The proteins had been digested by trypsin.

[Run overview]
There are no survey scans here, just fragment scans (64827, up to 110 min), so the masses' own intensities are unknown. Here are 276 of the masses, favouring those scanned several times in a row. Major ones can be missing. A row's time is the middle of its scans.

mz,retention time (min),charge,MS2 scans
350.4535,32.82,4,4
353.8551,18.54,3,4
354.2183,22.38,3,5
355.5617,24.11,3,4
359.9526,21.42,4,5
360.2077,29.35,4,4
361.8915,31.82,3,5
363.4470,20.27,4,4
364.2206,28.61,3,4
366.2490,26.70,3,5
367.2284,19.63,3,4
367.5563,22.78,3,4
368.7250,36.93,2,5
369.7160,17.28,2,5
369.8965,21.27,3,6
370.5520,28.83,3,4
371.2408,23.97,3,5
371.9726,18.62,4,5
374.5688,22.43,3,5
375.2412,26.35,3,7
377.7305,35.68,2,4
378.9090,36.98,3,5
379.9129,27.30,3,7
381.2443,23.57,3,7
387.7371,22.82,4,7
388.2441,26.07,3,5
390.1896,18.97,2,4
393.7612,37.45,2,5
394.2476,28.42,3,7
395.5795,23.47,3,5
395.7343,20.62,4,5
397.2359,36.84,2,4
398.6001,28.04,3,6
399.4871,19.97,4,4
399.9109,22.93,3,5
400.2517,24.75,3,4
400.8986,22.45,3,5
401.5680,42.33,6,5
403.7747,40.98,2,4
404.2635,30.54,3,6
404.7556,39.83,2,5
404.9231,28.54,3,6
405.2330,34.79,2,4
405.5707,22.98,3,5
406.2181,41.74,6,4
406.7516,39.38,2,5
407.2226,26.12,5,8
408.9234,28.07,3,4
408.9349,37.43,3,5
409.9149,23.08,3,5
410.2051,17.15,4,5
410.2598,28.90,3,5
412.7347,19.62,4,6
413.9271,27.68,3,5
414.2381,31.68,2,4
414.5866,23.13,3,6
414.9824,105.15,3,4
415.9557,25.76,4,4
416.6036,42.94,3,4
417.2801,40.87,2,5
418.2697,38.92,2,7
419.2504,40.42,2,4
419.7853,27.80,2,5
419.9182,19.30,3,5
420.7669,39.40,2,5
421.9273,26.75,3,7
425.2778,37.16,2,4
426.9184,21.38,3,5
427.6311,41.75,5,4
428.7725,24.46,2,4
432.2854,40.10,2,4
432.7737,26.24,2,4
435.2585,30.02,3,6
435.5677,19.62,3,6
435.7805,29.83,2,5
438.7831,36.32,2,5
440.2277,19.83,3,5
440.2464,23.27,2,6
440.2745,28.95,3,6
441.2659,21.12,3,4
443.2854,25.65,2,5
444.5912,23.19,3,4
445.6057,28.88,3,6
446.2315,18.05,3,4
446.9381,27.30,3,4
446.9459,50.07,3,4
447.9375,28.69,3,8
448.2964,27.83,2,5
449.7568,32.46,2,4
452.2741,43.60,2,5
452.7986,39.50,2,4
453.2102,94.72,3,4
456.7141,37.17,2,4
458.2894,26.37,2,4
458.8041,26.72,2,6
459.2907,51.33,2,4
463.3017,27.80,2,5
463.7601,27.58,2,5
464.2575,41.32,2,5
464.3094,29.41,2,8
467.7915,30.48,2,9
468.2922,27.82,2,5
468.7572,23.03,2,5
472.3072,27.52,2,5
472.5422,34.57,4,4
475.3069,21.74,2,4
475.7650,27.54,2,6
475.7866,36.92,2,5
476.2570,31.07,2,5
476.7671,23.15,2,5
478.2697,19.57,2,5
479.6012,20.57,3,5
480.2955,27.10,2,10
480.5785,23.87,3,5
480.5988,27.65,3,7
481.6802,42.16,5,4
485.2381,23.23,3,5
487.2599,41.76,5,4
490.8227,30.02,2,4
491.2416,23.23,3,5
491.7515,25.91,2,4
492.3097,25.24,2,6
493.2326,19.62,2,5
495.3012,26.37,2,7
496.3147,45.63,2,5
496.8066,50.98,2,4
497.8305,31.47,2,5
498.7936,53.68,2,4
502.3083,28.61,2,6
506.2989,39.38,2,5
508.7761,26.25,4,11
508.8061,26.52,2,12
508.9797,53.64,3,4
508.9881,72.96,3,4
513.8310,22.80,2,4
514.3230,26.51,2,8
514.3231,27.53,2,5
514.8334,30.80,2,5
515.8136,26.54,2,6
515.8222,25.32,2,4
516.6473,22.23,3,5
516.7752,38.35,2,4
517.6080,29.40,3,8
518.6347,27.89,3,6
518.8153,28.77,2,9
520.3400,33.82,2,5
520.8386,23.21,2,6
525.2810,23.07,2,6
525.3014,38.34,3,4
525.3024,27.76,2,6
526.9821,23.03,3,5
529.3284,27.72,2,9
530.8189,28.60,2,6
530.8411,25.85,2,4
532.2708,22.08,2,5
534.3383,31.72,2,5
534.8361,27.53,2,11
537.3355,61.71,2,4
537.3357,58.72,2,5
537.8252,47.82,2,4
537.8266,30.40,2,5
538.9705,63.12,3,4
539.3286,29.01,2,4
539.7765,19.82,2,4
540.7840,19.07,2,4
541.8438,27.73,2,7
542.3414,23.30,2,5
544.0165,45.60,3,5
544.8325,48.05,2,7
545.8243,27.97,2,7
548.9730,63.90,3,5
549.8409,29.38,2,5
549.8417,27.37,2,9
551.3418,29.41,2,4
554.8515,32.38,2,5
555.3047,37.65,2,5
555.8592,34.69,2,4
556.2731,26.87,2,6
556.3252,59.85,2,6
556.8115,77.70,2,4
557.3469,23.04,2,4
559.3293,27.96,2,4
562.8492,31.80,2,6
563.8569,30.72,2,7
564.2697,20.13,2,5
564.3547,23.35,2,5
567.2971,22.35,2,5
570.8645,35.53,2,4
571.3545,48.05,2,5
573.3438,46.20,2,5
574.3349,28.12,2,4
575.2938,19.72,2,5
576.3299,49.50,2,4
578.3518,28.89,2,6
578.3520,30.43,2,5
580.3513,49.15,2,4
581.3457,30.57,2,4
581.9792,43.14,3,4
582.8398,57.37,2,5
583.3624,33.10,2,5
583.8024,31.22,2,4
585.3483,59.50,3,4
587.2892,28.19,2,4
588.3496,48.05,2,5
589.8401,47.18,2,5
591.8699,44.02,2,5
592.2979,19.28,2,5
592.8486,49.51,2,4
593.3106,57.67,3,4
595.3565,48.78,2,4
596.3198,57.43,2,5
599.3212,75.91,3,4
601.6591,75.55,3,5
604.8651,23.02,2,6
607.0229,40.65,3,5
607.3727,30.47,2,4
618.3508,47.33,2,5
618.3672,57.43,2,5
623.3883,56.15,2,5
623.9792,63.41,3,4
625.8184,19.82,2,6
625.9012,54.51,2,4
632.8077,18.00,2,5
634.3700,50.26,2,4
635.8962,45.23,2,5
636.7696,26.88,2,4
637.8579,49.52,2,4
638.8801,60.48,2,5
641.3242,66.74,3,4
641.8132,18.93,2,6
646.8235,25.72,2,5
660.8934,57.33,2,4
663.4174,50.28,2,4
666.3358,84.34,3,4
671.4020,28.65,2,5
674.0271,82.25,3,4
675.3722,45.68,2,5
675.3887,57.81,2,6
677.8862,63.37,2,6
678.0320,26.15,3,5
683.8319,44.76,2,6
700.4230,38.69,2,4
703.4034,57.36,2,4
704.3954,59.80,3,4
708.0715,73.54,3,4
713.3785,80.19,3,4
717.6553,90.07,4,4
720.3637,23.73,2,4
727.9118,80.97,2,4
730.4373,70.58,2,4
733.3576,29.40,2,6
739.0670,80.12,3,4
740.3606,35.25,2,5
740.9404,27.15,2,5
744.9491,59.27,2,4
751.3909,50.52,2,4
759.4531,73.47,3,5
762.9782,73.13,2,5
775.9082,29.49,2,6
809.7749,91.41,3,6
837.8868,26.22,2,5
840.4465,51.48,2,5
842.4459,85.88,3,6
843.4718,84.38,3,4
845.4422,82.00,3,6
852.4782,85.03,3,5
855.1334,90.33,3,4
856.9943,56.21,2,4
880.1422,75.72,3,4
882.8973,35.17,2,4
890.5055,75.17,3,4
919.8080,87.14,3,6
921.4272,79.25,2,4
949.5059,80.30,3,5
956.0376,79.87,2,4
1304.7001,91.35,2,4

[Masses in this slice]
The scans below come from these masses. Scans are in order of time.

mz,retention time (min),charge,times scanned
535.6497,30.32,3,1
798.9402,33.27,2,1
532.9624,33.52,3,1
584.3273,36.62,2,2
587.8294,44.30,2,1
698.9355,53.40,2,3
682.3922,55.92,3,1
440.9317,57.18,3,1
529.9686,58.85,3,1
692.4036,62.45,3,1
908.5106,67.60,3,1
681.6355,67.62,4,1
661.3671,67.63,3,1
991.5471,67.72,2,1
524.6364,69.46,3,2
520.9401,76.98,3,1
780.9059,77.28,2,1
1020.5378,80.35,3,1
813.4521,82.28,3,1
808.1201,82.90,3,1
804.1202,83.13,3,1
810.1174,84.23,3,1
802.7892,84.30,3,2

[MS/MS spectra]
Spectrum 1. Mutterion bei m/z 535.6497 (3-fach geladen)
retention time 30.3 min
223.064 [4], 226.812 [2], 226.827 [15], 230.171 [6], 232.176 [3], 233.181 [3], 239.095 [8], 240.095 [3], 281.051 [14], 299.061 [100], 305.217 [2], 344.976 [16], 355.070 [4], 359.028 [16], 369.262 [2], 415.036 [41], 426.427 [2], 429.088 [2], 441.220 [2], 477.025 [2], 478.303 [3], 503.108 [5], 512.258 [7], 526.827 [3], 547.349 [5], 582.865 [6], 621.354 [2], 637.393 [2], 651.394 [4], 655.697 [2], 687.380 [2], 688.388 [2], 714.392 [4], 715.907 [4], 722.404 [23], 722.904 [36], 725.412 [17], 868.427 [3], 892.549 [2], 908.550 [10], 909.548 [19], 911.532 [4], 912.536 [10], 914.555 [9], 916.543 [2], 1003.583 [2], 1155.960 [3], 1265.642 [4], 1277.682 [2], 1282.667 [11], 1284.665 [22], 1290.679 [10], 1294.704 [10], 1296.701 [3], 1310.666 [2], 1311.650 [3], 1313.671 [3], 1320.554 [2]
Ion assignments:
441.220,y3+ +HER
512.258,y4+ +A
868.427,y7+ +LNE
369.262,b1++ +[TMTpro]-K[TMTpro]
547.349,b4++ +LNE
582.865,b5++ +A
651.394,b6++ +H
305.217,whole tag
Candidate sequences:
1. [TMTpro]-K[TMTpro]LNEAHER - fairly confident, 90%

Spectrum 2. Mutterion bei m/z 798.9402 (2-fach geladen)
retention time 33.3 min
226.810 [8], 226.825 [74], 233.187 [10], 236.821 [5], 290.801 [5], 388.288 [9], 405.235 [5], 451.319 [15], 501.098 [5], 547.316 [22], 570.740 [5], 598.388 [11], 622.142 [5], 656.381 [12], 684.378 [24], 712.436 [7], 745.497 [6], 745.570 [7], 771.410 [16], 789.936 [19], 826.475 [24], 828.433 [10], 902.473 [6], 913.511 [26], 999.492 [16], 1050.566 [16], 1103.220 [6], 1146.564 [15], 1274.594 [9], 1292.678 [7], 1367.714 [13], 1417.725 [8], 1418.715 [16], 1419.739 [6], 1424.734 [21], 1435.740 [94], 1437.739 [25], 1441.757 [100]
Ion assignments:
451.319,y1+ +K[TMTpro]
598.388,y2+ +F
712.436,y3+ +N
826.475,y5+ +GG
913.511,y6+ +S
1050.566,y7+ +H
547.316,b3+ +[TMTpro]-GGQ
684.378,b4+ +H
771.410,b5+ +S
828.433,b6+ +G
999.492,b8+ +GN
1146.564,b9+ +F
405.235,y5-NH3++
656.381,a4+
789.936,p-H2O++
Candidate sequences:
1. [TMTpro]-GGQHSGGNFK[TMTpro] - confident, 99%

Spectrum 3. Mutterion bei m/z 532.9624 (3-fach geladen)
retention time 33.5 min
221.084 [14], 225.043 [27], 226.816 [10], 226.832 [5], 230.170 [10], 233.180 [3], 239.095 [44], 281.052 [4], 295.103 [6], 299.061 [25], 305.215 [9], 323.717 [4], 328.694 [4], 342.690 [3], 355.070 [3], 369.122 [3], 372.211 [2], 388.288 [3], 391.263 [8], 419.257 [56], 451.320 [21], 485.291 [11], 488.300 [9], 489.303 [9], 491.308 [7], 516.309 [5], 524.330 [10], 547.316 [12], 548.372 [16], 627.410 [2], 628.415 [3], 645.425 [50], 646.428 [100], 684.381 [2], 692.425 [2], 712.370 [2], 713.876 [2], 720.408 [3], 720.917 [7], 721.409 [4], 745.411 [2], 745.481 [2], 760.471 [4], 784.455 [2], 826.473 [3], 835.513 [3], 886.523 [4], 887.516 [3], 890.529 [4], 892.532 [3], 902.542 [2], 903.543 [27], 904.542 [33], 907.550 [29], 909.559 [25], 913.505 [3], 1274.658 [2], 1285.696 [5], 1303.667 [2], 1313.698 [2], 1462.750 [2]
Same neutral mass as scan 2, at another charge and at about the same time. Shared peaks include that scan's b3+, b4+, y1+, y5+ and y6+.
Ion assignments:
451.320,y1+ +K[TMTpro]
826.473,y5+
913.505,y6+ +S
419.257,b2+ +[TMTpro]-GG
547.316,b3+ +Q
684.381,b4+ +H
342.690,b4++
391.263,a2+
305.215,whole tag
Candidate sequences:
1. [TMTpro]-GGQHSGGNFK[TMTpro] - confident, 98%

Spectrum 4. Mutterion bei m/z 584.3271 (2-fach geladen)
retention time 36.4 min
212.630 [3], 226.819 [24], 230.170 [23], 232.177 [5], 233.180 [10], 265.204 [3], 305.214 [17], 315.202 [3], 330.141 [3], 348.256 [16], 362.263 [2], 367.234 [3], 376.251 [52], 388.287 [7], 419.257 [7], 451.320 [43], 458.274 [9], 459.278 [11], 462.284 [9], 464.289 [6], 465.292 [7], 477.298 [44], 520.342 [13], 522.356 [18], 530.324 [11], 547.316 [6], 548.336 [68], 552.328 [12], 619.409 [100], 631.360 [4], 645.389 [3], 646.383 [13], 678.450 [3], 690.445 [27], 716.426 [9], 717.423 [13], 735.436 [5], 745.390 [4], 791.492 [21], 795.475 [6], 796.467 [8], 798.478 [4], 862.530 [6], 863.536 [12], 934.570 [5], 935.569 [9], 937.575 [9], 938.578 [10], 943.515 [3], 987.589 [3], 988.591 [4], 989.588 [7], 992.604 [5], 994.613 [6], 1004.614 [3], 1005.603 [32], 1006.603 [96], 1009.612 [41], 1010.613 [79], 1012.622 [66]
Ion assignments: none
Candidate sequences: unknown

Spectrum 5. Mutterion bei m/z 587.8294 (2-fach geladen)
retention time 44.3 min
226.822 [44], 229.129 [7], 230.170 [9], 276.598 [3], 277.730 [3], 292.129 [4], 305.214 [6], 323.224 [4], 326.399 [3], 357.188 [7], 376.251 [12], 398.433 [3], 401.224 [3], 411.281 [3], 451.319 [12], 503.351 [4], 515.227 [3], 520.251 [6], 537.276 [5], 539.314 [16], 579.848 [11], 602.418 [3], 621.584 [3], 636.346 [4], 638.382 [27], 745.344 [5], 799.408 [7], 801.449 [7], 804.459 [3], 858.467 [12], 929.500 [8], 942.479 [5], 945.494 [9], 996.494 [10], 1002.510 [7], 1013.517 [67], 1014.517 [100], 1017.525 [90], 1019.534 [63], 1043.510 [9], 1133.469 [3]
Ion assignments:
537.276,y5+
636.346,y6+ +V
799.408,y7+ +Y
376.251,b1+ +[TMTpro]-A
539.314,b2+ +Y
638.382,b3+ +V
801.449,b4+ +Y
858.467,b5+ +G
929.500,b6+ +A
229.129,y2-NH3+
357.188,y4-NH3+
520.251,y5-NH3+
305.214,whole tag
Candidate sequences:
1. [TMTpro]-AYVYGAAR - confident, 99%

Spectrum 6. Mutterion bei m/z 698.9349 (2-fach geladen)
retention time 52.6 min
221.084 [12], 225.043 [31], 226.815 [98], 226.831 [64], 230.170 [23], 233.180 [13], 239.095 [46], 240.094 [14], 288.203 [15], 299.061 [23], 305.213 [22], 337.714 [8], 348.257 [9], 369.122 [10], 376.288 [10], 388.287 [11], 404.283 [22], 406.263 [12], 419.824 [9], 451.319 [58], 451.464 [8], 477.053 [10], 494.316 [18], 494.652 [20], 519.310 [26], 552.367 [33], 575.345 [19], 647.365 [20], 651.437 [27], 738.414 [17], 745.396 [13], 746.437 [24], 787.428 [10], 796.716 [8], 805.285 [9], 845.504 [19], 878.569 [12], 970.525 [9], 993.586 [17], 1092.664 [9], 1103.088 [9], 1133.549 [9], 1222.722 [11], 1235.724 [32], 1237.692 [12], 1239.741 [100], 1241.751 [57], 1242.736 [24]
Ion assignments:
451.319,y1+ +K[TMTpro]
552.367,y2+ +T
651.437,y3+ +V
878.569,y5+ +QV
993.586,y6+ +D
404.283,b1+ +[TMTpro]-V
519.310,b2+ +D
647.365,b3+ +Q
746.437,b4+ +V
845.504,b5+ +V
376.288,a1+
305.213,whole tag
Candidate sequences:
1. [TMTpro]-VDQVVTK[TMTpro] - confident, 99%

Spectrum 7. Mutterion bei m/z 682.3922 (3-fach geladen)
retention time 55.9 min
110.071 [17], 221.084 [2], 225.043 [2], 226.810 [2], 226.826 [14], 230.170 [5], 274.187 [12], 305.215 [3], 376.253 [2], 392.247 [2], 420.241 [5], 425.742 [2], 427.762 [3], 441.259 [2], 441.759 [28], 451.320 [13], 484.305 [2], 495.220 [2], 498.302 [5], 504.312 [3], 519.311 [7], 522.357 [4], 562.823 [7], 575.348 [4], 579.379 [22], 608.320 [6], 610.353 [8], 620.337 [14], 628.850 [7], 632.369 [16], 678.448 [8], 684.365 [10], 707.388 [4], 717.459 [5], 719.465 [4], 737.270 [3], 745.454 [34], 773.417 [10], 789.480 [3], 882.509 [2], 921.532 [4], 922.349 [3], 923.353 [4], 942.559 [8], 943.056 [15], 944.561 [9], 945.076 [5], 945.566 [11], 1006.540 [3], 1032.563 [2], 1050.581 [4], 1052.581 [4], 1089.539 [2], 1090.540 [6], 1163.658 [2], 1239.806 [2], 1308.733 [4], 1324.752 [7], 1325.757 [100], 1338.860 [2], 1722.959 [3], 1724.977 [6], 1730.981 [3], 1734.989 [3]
Ion assignments:
451.320,y1+ +K[TMTpro]
522.357,y2+ +A
579.379,y3+ +G
678.448,y4+ +V
921.532,y6+ +DQ
1050.581,y7+ +E
1163.658,y8+ +I
376.253,b1+ +[TMTpro]-A
504.312,b3+ +GA
575.348,b4+ +A
632.369,b5+ +G
745.454,b6+ +L
882.509,b7+ +H
441.759,b7++
498.302,b8++ +I
562.823,b9++ +E
620.337,b10++ +D
684.365,b11++ +Q
789.480,y5-NH3+
1032.563,y7-H2O+
717.459,a6+
495.220,internal-HIED
110.071,Imm-H
305.215,whole tag
Candidate sequences:
1. [TMTpro]-AGAAGLHIEDQVGAK[TMTpro] - confident, 99%

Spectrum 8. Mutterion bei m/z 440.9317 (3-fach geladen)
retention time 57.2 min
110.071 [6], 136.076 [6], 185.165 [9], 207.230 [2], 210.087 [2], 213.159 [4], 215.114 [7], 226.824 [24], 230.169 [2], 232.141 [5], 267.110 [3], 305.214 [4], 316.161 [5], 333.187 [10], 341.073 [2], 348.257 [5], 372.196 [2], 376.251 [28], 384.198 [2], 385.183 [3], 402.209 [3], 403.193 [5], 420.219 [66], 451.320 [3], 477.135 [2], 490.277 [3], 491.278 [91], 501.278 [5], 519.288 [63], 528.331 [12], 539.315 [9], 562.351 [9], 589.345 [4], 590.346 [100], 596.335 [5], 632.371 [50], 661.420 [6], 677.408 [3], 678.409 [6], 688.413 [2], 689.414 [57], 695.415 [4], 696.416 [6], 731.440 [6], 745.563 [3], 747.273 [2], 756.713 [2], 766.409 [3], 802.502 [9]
Ion assignments:
232.141,y2+ +GR
333.187,y3+ +T
420.219,y4+ +S
519.288,y5+ +V
632.371,y6+ +L
731.440,y7+ +V
376.251,b1+ +[TMTpro]-A
491.278,b2+ +D
590.346,b3+ +V
689.414,b4+ +V
802.502,b5+ +L
215.114,y2-NH3+
316.161,y3-NH3+
402.209,y4-H2O+
403.193,y4-NH3+
501.278,y5-H2O+
348.257,a1+
562.351,a3+
661.420,a4+
185.165,internal-VL-CO
213.159,internal-VL
305.214,whole tag
Candidate sequences:
1. [TMTpro]-ADVVLVSTGR - confident, 99%

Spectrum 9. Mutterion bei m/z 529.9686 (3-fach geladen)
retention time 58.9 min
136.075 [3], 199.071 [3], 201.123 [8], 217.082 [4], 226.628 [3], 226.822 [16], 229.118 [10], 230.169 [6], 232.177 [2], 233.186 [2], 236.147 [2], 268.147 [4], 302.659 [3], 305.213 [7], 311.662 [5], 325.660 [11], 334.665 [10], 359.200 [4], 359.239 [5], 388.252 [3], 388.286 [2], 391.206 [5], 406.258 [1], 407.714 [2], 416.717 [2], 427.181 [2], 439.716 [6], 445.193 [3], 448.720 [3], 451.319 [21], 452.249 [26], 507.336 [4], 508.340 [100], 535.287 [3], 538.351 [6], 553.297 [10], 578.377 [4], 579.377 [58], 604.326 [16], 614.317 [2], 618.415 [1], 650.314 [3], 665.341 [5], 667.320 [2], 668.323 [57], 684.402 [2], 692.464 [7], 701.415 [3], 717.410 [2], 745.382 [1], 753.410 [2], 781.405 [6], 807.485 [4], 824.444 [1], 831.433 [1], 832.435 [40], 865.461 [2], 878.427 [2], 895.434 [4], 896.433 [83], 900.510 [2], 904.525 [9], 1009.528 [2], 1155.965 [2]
Ion assignments:
451.319,y1+ +K[TMTpro]
508.340,y2+ +G
579.377,y3+ +A
692.464,y4+ +L
807.485,y5+ +D
452.249,b1+ +[TMTpro]-M[Oxidation]
553.297,b2+ +T
668.323,b3+ +D
781.405,b4+ +L
896.433,b5+ +D
535.287,b2-H2O+
604.326,b3-CH4SO+
650.314,b3-H2O+
717.410,b4-CH4SO+
832.435,b5-CH4SO+
878.427,b5-H2O+
753.410,a4+
199.071,internal-TD-H2O
201.123,internal-DL-CO
217.082,internal-TD
229.118,internal-DL
445.193,internal-TDLD
305.213,whole tag
Candidate sequences:
1. [TMTpro]-M[Oxidation]TDLDLAGK[TMTpro] - confident, 99%

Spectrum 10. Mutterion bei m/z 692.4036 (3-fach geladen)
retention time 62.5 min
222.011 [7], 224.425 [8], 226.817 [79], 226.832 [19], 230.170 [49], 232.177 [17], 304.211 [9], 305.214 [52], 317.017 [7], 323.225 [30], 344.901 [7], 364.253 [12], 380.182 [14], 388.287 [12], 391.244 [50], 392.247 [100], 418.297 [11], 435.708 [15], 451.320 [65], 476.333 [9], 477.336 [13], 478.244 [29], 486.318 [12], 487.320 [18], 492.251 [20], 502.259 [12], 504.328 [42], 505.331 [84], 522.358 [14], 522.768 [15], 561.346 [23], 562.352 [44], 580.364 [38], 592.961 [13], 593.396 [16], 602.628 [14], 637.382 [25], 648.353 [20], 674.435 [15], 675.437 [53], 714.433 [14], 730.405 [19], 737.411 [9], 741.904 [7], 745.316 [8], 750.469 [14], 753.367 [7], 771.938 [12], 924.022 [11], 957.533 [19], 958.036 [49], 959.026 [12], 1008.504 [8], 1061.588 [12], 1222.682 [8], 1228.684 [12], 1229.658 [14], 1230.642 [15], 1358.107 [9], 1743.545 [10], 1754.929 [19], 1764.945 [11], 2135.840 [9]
Ion assignments:
451.320,y1+ +K[TMTpro]
522.358,y2+ +A
593.396,y3+ +A
714.433,y7++
771.938,y8++ +D
418.297,b1+ +[TMTpro]-L
648.353,b3+ +DD
741.904,b7++
505.331,a2+
305.214,whole tag
Candidate sequences:
1. [TMTpro]-LDDSWK[TMTpro]EAAK[TMTpro] - confident, 99%

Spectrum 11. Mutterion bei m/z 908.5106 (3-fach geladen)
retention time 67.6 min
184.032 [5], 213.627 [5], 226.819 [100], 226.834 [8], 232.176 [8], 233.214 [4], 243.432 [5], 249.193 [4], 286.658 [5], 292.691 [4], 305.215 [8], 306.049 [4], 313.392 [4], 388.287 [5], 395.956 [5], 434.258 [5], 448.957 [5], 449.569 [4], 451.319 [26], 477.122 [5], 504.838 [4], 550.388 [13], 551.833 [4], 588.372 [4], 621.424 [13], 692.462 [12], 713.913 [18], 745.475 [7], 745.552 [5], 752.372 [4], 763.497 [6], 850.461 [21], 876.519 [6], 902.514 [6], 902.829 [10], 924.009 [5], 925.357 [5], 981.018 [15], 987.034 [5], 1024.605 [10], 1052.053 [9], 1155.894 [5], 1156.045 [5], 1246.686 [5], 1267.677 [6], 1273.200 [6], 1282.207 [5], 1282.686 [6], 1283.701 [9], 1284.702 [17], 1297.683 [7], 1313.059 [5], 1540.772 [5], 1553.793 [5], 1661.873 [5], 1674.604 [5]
Ion assignments:
451.319,y1+ +K[TMTpro]
550.388,y2+ +V
621.424,y3+ +A
692.462,y4+ +A
763.497,y5+ +A
1024.605,y7+ +FN
434.258,b1+ +[TMTpro]-E
713.913,b7++
850.461,b10++ +GTD
981.018,b12++ +FN
1052.053,b14++ +AA
902.514,p-H2O+++
902.829,p-NH3+++
305.215,whole tag
Candidate sequences:
1. [TMTpro]-EGIK[TMTpro]FQDGTDFNAAAVK[TMTpro] - confident, 99%

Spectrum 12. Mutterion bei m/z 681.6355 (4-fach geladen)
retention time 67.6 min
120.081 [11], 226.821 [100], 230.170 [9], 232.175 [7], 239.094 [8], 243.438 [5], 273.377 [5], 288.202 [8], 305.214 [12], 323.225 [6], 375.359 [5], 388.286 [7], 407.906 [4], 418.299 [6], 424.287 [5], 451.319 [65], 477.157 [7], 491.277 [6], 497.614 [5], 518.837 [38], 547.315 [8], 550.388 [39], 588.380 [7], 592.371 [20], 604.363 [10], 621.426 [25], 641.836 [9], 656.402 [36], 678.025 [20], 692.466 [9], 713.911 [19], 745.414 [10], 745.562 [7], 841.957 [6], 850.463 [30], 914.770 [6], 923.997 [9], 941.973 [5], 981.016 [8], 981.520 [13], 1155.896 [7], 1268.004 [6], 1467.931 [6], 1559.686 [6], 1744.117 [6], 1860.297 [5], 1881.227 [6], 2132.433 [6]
The same neutral mass as scan 11, at another charge and at about the same time. The peaks in common include scan 11's b7++, b10++, b12++, y1+, y2+, y3+ and y4+.
Ion assignments:
451.319,y1+ +K[TMTpro]
550.388,y2+ +V
621.426,y3+ +A
692.466,y4+ +A
491.277,b2+ +[TMTpro]-EG
604.363,b3+ +I
518.837,b4++ +K[TMTpro]
592.371,b5++ +F
656.402,b6++ +Q
713.911,b7++ +D
850.463,b10++ +GTD
923.997,b11++ +F
981.016,b12++ +N
841.957,b10-NH3++
120.081,Imm-F
305.214,whole tag
981.520,b12++ iso1
Candidate sequences:
1. [TMTpro]-EGIK[TMTpro]FQDGTDFNAAAVK[TMTpro] - confident, 99%

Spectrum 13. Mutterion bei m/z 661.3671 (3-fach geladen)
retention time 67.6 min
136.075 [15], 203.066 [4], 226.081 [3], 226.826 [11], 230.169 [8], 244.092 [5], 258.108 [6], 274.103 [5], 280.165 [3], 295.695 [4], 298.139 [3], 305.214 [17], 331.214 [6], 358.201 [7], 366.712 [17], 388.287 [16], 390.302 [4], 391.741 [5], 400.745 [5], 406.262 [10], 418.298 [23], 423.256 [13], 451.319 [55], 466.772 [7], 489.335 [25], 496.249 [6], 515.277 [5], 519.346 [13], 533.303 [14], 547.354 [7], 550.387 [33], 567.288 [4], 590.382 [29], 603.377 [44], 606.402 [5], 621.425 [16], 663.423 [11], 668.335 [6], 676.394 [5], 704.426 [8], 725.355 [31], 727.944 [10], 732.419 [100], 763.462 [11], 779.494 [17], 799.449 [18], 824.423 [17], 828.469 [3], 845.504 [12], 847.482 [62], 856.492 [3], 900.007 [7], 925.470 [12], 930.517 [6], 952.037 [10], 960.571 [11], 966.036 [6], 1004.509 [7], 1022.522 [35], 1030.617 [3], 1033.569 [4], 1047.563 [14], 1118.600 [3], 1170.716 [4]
Ion assignments:
496.249,y4+
567.288,y5+ +A
668.335,y6+ +T
725.355,y7+ +G
824.423,y8+ +V
925.470,y9+ +T
1022.522,y10+ +P
406.262,b1+ +[TMTpro]-T
519.346,b2+ +I
590.382,b3+ +A
847.482,b6+ +AAD
960.571,b7+ +L
1004.509,y10-H2O+
258.108,internal-AAD
136.075,Imm-Y
305.214,whole tag
Candidate sequences:
1. [TMTpro]-TIAAADLPTVGTAGTYR - confident, 99%

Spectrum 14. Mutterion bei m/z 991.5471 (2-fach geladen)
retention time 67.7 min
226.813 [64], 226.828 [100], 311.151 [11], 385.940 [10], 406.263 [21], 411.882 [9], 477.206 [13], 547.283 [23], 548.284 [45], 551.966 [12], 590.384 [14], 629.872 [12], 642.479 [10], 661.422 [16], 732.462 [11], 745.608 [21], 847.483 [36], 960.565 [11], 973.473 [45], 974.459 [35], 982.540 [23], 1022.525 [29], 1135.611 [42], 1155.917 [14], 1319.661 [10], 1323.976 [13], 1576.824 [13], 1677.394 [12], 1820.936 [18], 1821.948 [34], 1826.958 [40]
Same neutral mass as scan 13, in a different charge state and at about the same time. Recurring here: scan 13's b1+, b3+, b6+, b7+ and y10+.
Ion assignments:
1022.525,y10+
1135.611,y11+ +L
1576.824,y16+
406.263,b1+ +[TMTpro]-T
590.384,b3+ +IA
661.422,b4+ +A
732.462,b5+ +A
847.483,b6+ +D
960.565,b7+ +L
982.540,p-H2O++
Candidate sequences:
1. [TMTpro]-TIAAADLPTVGTAGTYR - fairly confident, 90%

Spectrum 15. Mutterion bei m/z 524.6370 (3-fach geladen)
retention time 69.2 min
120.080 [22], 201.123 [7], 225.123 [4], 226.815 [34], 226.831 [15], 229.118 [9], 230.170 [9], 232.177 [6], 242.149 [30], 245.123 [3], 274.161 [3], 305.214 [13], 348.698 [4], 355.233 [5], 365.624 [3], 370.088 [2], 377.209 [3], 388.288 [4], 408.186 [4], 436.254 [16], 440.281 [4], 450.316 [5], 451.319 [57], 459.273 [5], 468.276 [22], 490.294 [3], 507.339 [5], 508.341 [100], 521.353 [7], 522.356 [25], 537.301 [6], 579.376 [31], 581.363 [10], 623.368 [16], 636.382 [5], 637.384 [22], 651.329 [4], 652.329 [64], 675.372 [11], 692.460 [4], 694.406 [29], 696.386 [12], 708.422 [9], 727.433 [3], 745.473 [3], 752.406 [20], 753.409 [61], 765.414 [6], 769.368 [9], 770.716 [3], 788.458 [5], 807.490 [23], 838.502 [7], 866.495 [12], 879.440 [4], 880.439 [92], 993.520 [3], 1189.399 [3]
Against scan 9, the neutral mass is about 15.99 Da lighter. Shared peaks include that scan's y1+, y2+, y3+, y4+ and y5+. Moved by the same mass: that scan's b1+ to 436.254, b2+ to 537.301, b3+ to 652.329, b4+ to 765.414, b5+ to 880.439.
Ion assignments:
451.319,y1+ +K[TMTpro]
508.341,y2+ +G
579.376,y3+ +A
692.460,y4+ +L
807.490,y5+ +D
436.254,b1+ +[TMTpro]-M
537.301,b2+ +T
652.329,b3+ +D
765.414,b4+ +L
880.439,b5+ +D
993.520,b6+ +L
201.123,internal-DL-CO
229.118,internal-DL
242.149,internal-LAG
305.214,whole tag
Candidate sequences:
1. [TMTpro]-MTDLDLAGK[TMTpro] - confident, 99%

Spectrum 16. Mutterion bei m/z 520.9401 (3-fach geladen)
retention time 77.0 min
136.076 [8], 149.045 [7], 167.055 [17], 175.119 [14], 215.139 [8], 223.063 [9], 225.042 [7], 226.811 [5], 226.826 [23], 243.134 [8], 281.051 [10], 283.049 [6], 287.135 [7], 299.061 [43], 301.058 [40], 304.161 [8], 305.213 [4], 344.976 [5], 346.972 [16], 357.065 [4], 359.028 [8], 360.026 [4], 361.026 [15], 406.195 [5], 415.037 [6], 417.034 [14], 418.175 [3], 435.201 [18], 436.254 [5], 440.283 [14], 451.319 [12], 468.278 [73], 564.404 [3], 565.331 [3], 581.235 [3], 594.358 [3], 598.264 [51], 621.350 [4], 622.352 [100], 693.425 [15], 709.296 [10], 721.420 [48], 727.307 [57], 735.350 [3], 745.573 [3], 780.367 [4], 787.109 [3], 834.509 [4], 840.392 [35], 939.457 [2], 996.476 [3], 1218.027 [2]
Ion assignments:
175.119,y1+ +R
304.161,y2+ +E
435.201,y3+ +M
598.264,y4+ +Y
727.307,y5+ +E
840.392,y6+ +L
939.457,y7+ +V
996.476,y8+ +G
468.278,b1+ +[TMTpro]-Y
565.331,b2+ +P
622.352,b3+ +G
721.420,b4+ +V
834.509,b5+ +L
287.135,y2-NH3+
418.175,y3-NH3+
581.235,y4-NH3+
709.296,y5-H2O+
440.283,a1+
594.358,a3+
693.425,a4+
215.139,internal-LE-CO
243.134,internal-LE
406.195,internal-LEY
136.076,Imm-Y
305.213,whole tag
Candidate sequences:
1. [TMTpro]-YPGVLEYMER - confident, 99%

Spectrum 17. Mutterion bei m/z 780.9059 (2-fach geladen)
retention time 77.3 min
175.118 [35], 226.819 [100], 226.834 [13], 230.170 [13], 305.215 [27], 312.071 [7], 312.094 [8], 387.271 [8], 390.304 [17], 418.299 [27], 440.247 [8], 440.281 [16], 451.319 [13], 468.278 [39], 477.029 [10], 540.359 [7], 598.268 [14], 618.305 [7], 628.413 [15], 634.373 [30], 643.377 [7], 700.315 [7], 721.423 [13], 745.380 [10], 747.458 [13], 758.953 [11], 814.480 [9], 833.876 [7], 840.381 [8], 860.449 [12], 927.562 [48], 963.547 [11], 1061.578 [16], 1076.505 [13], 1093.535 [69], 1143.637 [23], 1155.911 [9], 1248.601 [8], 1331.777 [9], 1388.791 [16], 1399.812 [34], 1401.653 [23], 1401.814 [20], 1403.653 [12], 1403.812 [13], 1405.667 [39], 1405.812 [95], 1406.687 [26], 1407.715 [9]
The same neutral mass as scan 16, in a different charge state and at about the same time. Recurring here: that scan's b1+, b4+, y1+, y4+ and y6+.
Ion assignments:
175.118,y1+ +R
598.268,y4+ +YME
840.381,y6+ +LE
1093.535,y9+ +PGV
468.278,b1+ +[TMTpro]-Y
721.423,b4+ +PGV
963.547,b6+ +LE
1076.505,y9-NH3+
440.281,a1+
305.215,whole tag
Candidate sequences:
1. [TMTpro]-YPGVLEYMER - fairly confident, 90%
Probably co-isolated: [TMTpro]-ITDLGEQIVIR (2+, m/z 780.97): y3+ 387.271, y5+ 628.413, b3+ 634.373, b4+ 747.458, y7+ 814.480, y8+ 927.562, b7+ 1061.578, y10+ 1143.637

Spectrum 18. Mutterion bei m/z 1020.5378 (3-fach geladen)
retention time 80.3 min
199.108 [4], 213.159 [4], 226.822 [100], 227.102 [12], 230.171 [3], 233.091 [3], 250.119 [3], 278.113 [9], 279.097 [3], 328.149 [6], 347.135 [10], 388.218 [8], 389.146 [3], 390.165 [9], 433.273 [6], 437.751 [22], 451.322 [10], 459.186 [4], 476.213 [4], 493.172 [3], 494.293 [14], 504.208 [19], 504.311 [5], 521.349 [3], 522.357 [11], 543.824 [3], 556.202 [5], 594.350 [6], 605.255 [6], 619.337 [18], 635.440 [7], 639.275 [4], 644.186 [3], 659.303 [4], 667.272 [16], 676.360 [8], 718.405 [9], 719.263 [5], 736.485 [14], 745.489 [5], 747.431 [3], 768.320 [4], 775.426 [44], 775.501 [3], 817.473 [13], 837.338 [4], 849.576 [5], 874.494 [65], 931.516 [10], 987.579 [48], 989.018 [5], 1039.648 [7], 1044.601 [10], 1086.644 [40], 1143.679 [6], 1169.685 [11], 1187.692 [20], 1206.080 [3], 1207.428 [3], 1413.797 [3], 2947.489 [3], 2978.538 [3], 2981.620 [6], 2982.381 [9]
Ion assignments:
451.322,y1+ +K[TMTpro]
522.357,y2+ +A
635.440,y3+ +L
736.485,y4+ +T
849.576,y5+ +L
619.337,b3+ +[TMTpro]-GEQ
718.405,b4+ +V
817.473,b5+ +V
931.516,b6+ +N
1044.601,b7+ +I
Candidate sequences:
1. [TMTpro]-GEQVVNIGSQDM[Oxidation]NDDVWLTLAK[TMTpro] with an M+3 precursor - tentative, 60%
2. [TMTpro]-GEQVVNIGSQDMNDDVW[Oxidation]LTLAK[TMTpro] with an M+3 precursor - doubtful, 30%
Localization is not certain.

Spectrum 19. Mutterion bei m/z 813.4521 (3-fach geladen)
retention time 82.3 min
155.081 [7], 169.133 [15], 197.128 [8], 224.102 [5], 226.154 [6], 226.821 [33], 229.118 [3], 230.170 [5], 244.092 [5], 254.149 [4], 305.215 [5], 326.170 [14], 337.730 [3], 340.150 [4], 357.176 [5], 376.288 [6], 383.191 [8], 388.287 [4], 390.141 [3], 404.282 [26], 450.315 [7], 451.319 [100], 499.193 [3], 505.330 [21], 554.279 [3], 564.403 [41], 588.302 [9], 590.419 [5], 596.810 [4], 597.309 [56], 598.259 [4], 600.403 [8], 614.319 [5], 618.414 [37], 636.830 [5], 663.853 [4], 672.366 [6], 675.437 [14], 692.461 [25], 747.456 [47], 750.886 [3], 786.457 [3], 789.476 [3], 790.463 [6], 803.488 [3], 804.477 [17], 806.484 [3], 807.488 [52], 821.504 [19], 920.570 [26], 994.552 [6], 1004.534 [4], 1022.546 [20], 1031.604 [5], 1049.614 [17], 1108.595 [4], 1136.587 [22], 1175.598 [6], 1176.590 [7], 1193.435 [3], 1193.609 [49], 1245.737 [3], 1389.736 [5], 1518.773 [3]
Ion assignments:
451.319,y1+ +K[TMTpro]
564.403,y2+ +I
692.461,y3+ +Q
807.488,y4+ +D
920.570,y5+ +I
1049.614,y6+ +E
1245.737,y8+ +PV
404.282,b1+ +[TMTpro]-V
505.330,b2+ +T
618.414,b3+ +I
747.456,b4+ +E
804.477,b5+ +G
1022.546,b6+ +W[Dioxidation]
1136.587,b7+ +N
1193.609,b8+ +G
1389.736,b10+ +PV
1518.773,b11+ +E
675.437,y3-NH3+
789.476,y4-H2O+
790.463,y4-NH3+
1031.604,y6-H2O+
600.403,b3-H2O+
1004.534,b6-H2O+
1175.598,b8-H2O+
1176.590,b8-NH3+
376.288,a1+
590.419,a3+
994.552,a6+
1108.595,a7+
155.081,internal-GP
169.133,internal-PV-CO
197.128,internal-PV
229.118,internal-VE
244.092,internal-DQ
254.149,internal-GPV
326.170,internal-PVE
357.176,internal-IDQ
383.191,internal-GPVE
390.141,internal-GW[Dioxidation]N
554.279,internal-PVEID
305.215,whole tag
Candidate sequences:
1. [TMTpro]-VTIEGW[Dioxidation]NGPVEIDQIK[TMTpro] - fairly confident, 90%

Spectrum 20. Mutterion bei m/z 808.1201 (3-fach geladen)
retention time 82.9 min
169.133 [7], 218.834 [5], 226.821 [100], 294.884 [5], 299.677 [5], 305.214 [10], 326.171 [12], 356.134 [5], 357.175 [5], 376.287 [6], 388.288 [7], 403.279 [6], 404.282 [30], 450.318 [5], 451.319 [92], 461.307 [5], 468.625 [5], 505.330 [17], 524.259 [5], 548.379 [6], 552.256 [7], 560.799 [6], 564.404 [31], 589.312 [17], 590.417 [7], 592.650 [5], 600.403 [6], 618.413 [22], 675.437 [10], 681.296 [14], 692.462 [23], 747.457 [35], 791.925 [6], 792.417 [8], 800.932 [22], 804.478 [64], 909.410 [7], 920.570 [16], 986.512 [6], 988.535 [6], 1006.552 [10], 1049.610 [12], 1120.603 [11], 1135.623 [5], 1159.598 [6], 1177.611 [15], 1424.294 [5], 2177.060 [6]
Against scan 19, the neutral mass is about 16.00 Da lighter. The peaks in common include that scan's b3+, b4+, b5+, y1+, y2+, y3+, y5+ and y6+. Shifted by that mass: scan 19's b6+ to 1006.552, b7+ to 1120.603, b8+ to 1177.611.
Ion assignments:
451.319,y1+ +K[TMTpro]
564.404,y2+ +I
692.462,y3+ +Q
920.570,y5+ +ID
1049.610,y6+ +E
404.282,b1+ +[TMTpro]-V
505.330,b2+ +T
618.413,b3+ +I
747.457,b4+ +E
804.478,b5+ +G
1006.552,b6+ +W[Oxidation]
1120.603,b7+ +N
1177.611,b8+ +G
675.437,y3-NH3+
800.932,y11-H2O++
600.403,b3-H2O+
988.535,b6-H2O+
1159.598,b8-H2O+
376.287,a1+
590.417,a3+
326.171,internal-PVE
357.175,internal-IDQ
305.214,whole tag
Candidate sequences:
1. [TMTpro]-VTIEGW[Oxidation]NGPVEIDQIK[TMTpro] - fairly confident, 90%

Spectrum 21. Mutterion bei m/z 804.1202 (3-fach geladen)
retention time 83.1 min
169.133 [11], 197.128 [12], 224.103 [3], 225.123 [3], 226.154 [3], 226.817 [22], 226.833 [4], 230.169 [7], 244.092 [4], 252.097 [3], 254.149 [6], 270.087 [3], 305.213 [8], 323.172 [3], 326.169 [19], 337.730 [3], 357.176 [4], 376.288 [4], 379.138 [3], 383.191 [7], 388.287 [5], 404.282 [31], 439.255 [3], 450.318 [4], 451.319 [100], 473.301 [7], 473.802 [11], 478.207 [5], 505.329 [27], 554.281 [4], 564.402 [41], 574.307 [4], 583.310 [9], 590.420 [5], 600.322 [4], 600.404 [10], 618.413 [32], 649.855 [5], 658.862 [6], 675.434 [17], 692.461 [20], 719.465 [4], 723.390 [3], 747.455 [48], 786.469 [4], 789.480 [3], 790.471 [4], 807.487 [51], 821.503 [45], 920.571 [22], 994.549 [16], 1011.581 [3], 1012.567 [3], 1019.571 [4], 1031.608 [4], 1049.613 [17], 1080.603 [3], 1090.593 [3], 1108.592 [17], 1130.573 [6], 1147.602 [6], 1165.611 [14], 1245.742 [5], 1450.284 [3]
Against scan 20, the neutral mass is about 12.00 Da lighter. Recurring here: scan 20's b2+, b3+, b4+, y1+, y2+, y3+, y5+ and y6+. Moved by the same mass: that scan's b6+ to 994.549, b7+ to 1108.592, b8+ to 1165.611.
Ion assignments:
451.319,y1+ +K[TMTpro]
564.402,y2+ +I
692.461,y3+ +Q
807.487,y4+ +D
920.571,y5+ +I
1049.613,y6+ +E
1245.742,y8+ +PV
404.282,b1+ +[TMTpro]-V
505.329,b2+ +T
618.413,b3+ +I
747.455,b4+ +E
994.549,b6+ +GW[Trp->Kynurenin]
1108.592,b7+ +N
1165.611,b8+ +G
675.434,y3-NH3+
789.480,y4-H2O+
1031.608,y6-H2O+
600.404,b3-H2O+
786.469,b5-H2O+
1147.602,b8-H2O+
376.288,a1+
590.420,a3+
719.465,a4+
1080.603,a7+
169.133,internal-PV-CO
197.128,internal-PV
244.092,internal-DQ
254.149,internal-GPV
326.169,internal-PVE
357.176,internal-IDQ
383.191,internal-GPVE
439.255,internal-PVEI
554.281,internal-PVEID
305.213,whole tag
Candidate sequences:
1. [TMTpro]-VTIEGW[Trp->Kynurenin]NGPVEIDQIK[TMTpro] - fairly confident, 90%

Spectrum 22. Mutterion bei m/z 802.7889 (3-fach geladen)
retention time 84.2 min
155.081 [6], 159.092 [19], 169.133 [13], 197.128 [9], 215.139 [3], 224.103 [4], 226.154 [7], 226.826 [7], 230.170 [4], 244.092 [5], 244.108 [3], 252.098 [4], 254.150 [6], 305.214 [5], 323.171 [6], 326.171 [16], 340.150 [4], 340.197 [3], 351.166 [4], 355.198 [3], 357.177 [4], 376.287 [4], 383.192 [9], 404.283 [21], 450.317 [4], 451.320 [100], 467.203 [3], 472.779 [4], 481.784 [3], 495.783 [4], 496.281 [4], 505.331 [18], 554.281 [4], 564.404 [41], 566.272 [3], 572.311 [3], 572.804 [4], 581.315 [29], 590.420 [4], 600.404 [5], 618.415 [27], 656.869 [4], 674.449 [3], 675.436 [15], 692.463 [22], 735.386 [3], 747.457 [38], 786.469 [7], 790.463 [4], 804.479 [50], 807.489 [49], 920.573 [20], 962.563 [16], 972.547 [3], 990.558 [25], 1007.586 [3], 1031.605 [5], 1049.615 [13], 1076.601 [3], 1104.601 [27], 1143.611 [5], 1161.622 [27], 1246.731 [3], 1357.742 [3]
Compared with scan 21, this peptide measures about 3.99 Da lighter. Recurring here: that scan's b3+, b4+, y1+, y2+, y3+, y4+, y5+ and y6+. Moved by the same mass: that scan's b6+ to 990.558, b7+ to 1104.601, b8+ to 1161.622.
Ion assignments:
451.320,y1+ +K[TMTpro]
564.404,y2+ +I
692.463,y3+ +Q
807.489,y4+ +D
920.573,y5+ +I
1049.615,y6+ +E
404.283,b1+ +[TMTpro]-V
505.331,b2+ +T
618.415,b3+ +I
747.457,b4+ +E
804.479,b5+ +G
990.558,b6+ +W
1104.601,b7+ +N
1161.622,b8+ +G
1357.742,b10+ +PV
674.449,y3-H2O+
675.436,y3-NH3+
790.463,y4-NH3+
1031.605,y6-H2O+
600.404,b3-H2O+
786.469,b5-H2O+
972.547,b6-H2O+
1143.611,b8-H2O+
376.287,a1+
590.420,a3+
962.563,a6+
1076.601,a7+
155.081,internal-GP
169.133,internal-PV-CO
197.128,internal-PV
215.139,internal-TI
244.092,internal-DQ
244.108,internal-GW
254.150,internal-GPV
326.171,internal-PVE
357.177,internal-IDQ
383.192,internal-GPVE
554.281,internal-PVEID
159.092,Imm-W
305.214,whole tag
Candidate sequences:
1. [TMTpro]-VTIEGWNGPVEIDQIK[TMTpro] - confident, 99%

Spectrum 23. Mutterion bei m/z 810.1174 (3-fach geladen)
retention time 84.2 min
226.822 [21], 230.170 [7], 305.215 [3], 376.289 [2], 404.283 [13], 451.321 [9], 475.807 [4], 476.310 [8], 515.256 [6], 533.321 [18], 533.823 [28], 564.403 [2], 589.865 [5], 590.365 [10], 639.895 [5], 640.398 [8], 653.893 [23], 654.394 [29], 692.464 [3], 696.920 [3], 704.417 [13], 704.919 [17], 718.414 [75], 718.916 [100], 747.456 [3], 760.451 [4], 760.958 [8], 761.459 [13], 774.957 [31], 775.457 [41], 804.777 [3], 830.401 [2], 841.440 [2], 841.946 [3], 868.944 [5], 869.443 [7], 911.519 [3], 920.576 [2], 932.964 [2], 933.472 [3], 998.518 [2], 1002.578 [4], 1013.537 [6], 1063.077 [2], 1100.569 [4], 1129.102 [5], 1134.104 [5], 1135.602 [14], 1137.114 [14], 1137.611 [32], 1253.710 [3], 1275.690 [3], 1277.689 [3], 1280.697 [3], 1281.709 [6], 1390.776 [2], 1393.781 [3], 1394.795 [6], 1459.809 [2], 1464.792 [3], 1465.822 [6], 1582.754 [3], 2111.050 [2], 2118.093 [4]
Ion assignments:
451.321,y1+ +K[TMTpro]
564.403,y2+ +I
692.464,y3+ +Q
920.576,y5+ +ID
841.440,y12++
404.283,b1+ +[TMTpro]-V
747.456,b4+ +TIE
376.289,a1+
305.215,whole tag
841.946,y12++ iso1
Candidate sequences:
1. [TMTpro]-VTIEGWNGPVEIDQIK[TMTpro] with a sodium ion in place of a proton (+21.982 Da); the site is not settled - tentative, 40%

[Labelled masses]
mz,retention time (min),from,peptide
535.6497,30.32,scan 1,[TMTpro]-K[TMTpro]LNEAHER
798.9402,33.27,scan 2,[TMTpro]-GGQHSGGNFK[TMTpro]
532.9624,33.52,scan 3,[TMTpro]-GGQHSGGNFK[TMTpro]
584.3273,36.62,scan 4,unknown
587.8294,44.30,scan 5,[TMTpro]-AYVYGAAR
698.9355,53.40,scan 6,[TMTpro]-VDQVVTK[TMTpro]
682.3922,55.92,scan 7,[TMTpro]-AGAAGLHIEDQVGAK[TMTpro]
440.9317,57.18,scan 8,[TMTpro]-ADVVLVSTGR
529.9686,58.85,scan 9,[TMTpro]-M[Oxidation]TDLDLAGK[TMTpro]
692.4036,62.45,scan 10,[TMTpro]-LDDSWK[TMTpro]EAAK[TMTpro]
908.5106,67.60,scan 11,[TMTpro]-EGIK[TMTpro]FQDGTDFNAAAVK[TMTpro]
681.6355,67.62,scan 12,[TMTpro]-EGIK[TMTpro]FQDGTDFNAAAVK[TMTpro]
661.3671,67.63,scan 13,[TMTpro]-TIAAADLPTVGTAGTYR
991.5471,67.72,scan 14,[TMTpro]-TIAAADLPTVGTAGTYR
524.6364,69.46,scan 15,[TMTpro]-MTDLDLAGK[TMTpro]
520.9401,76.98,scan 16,[TMTpro]-YPGVLEYMER
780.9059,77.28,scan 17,[TMTpro]-YPGVLEYMER
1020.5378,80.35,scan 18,[TMTpro]-GEQVVNIGSQDM[Oxidation]NDDVWLTLAK[TMTpro] with an M+3 precursor (site uncertain)
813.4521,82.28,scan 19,[TMTpro]-VTIEGW[Dioxidation]NGPVEIDQIK[TMTpro]
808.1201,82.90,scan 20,[TMTpro]-VTIEGW[Oxidation]NGPVEIDQIK[TMTpro]
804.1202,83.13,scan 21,[TMTpro]-VTIEGW[Trp->Kynurenin]NGPVEIDQIK[TMTpro]
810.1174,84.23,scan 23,"[TMTpro]-VTIEGWNGPVEIDQIK[TMTpro] and a sodium ion in place of a proton (+21.982 Da), position not fixed by the fragments (only a guess)"
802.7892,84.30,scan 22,[TMTpro]-VTIEGWNGPVEIDQIK[TMTpro]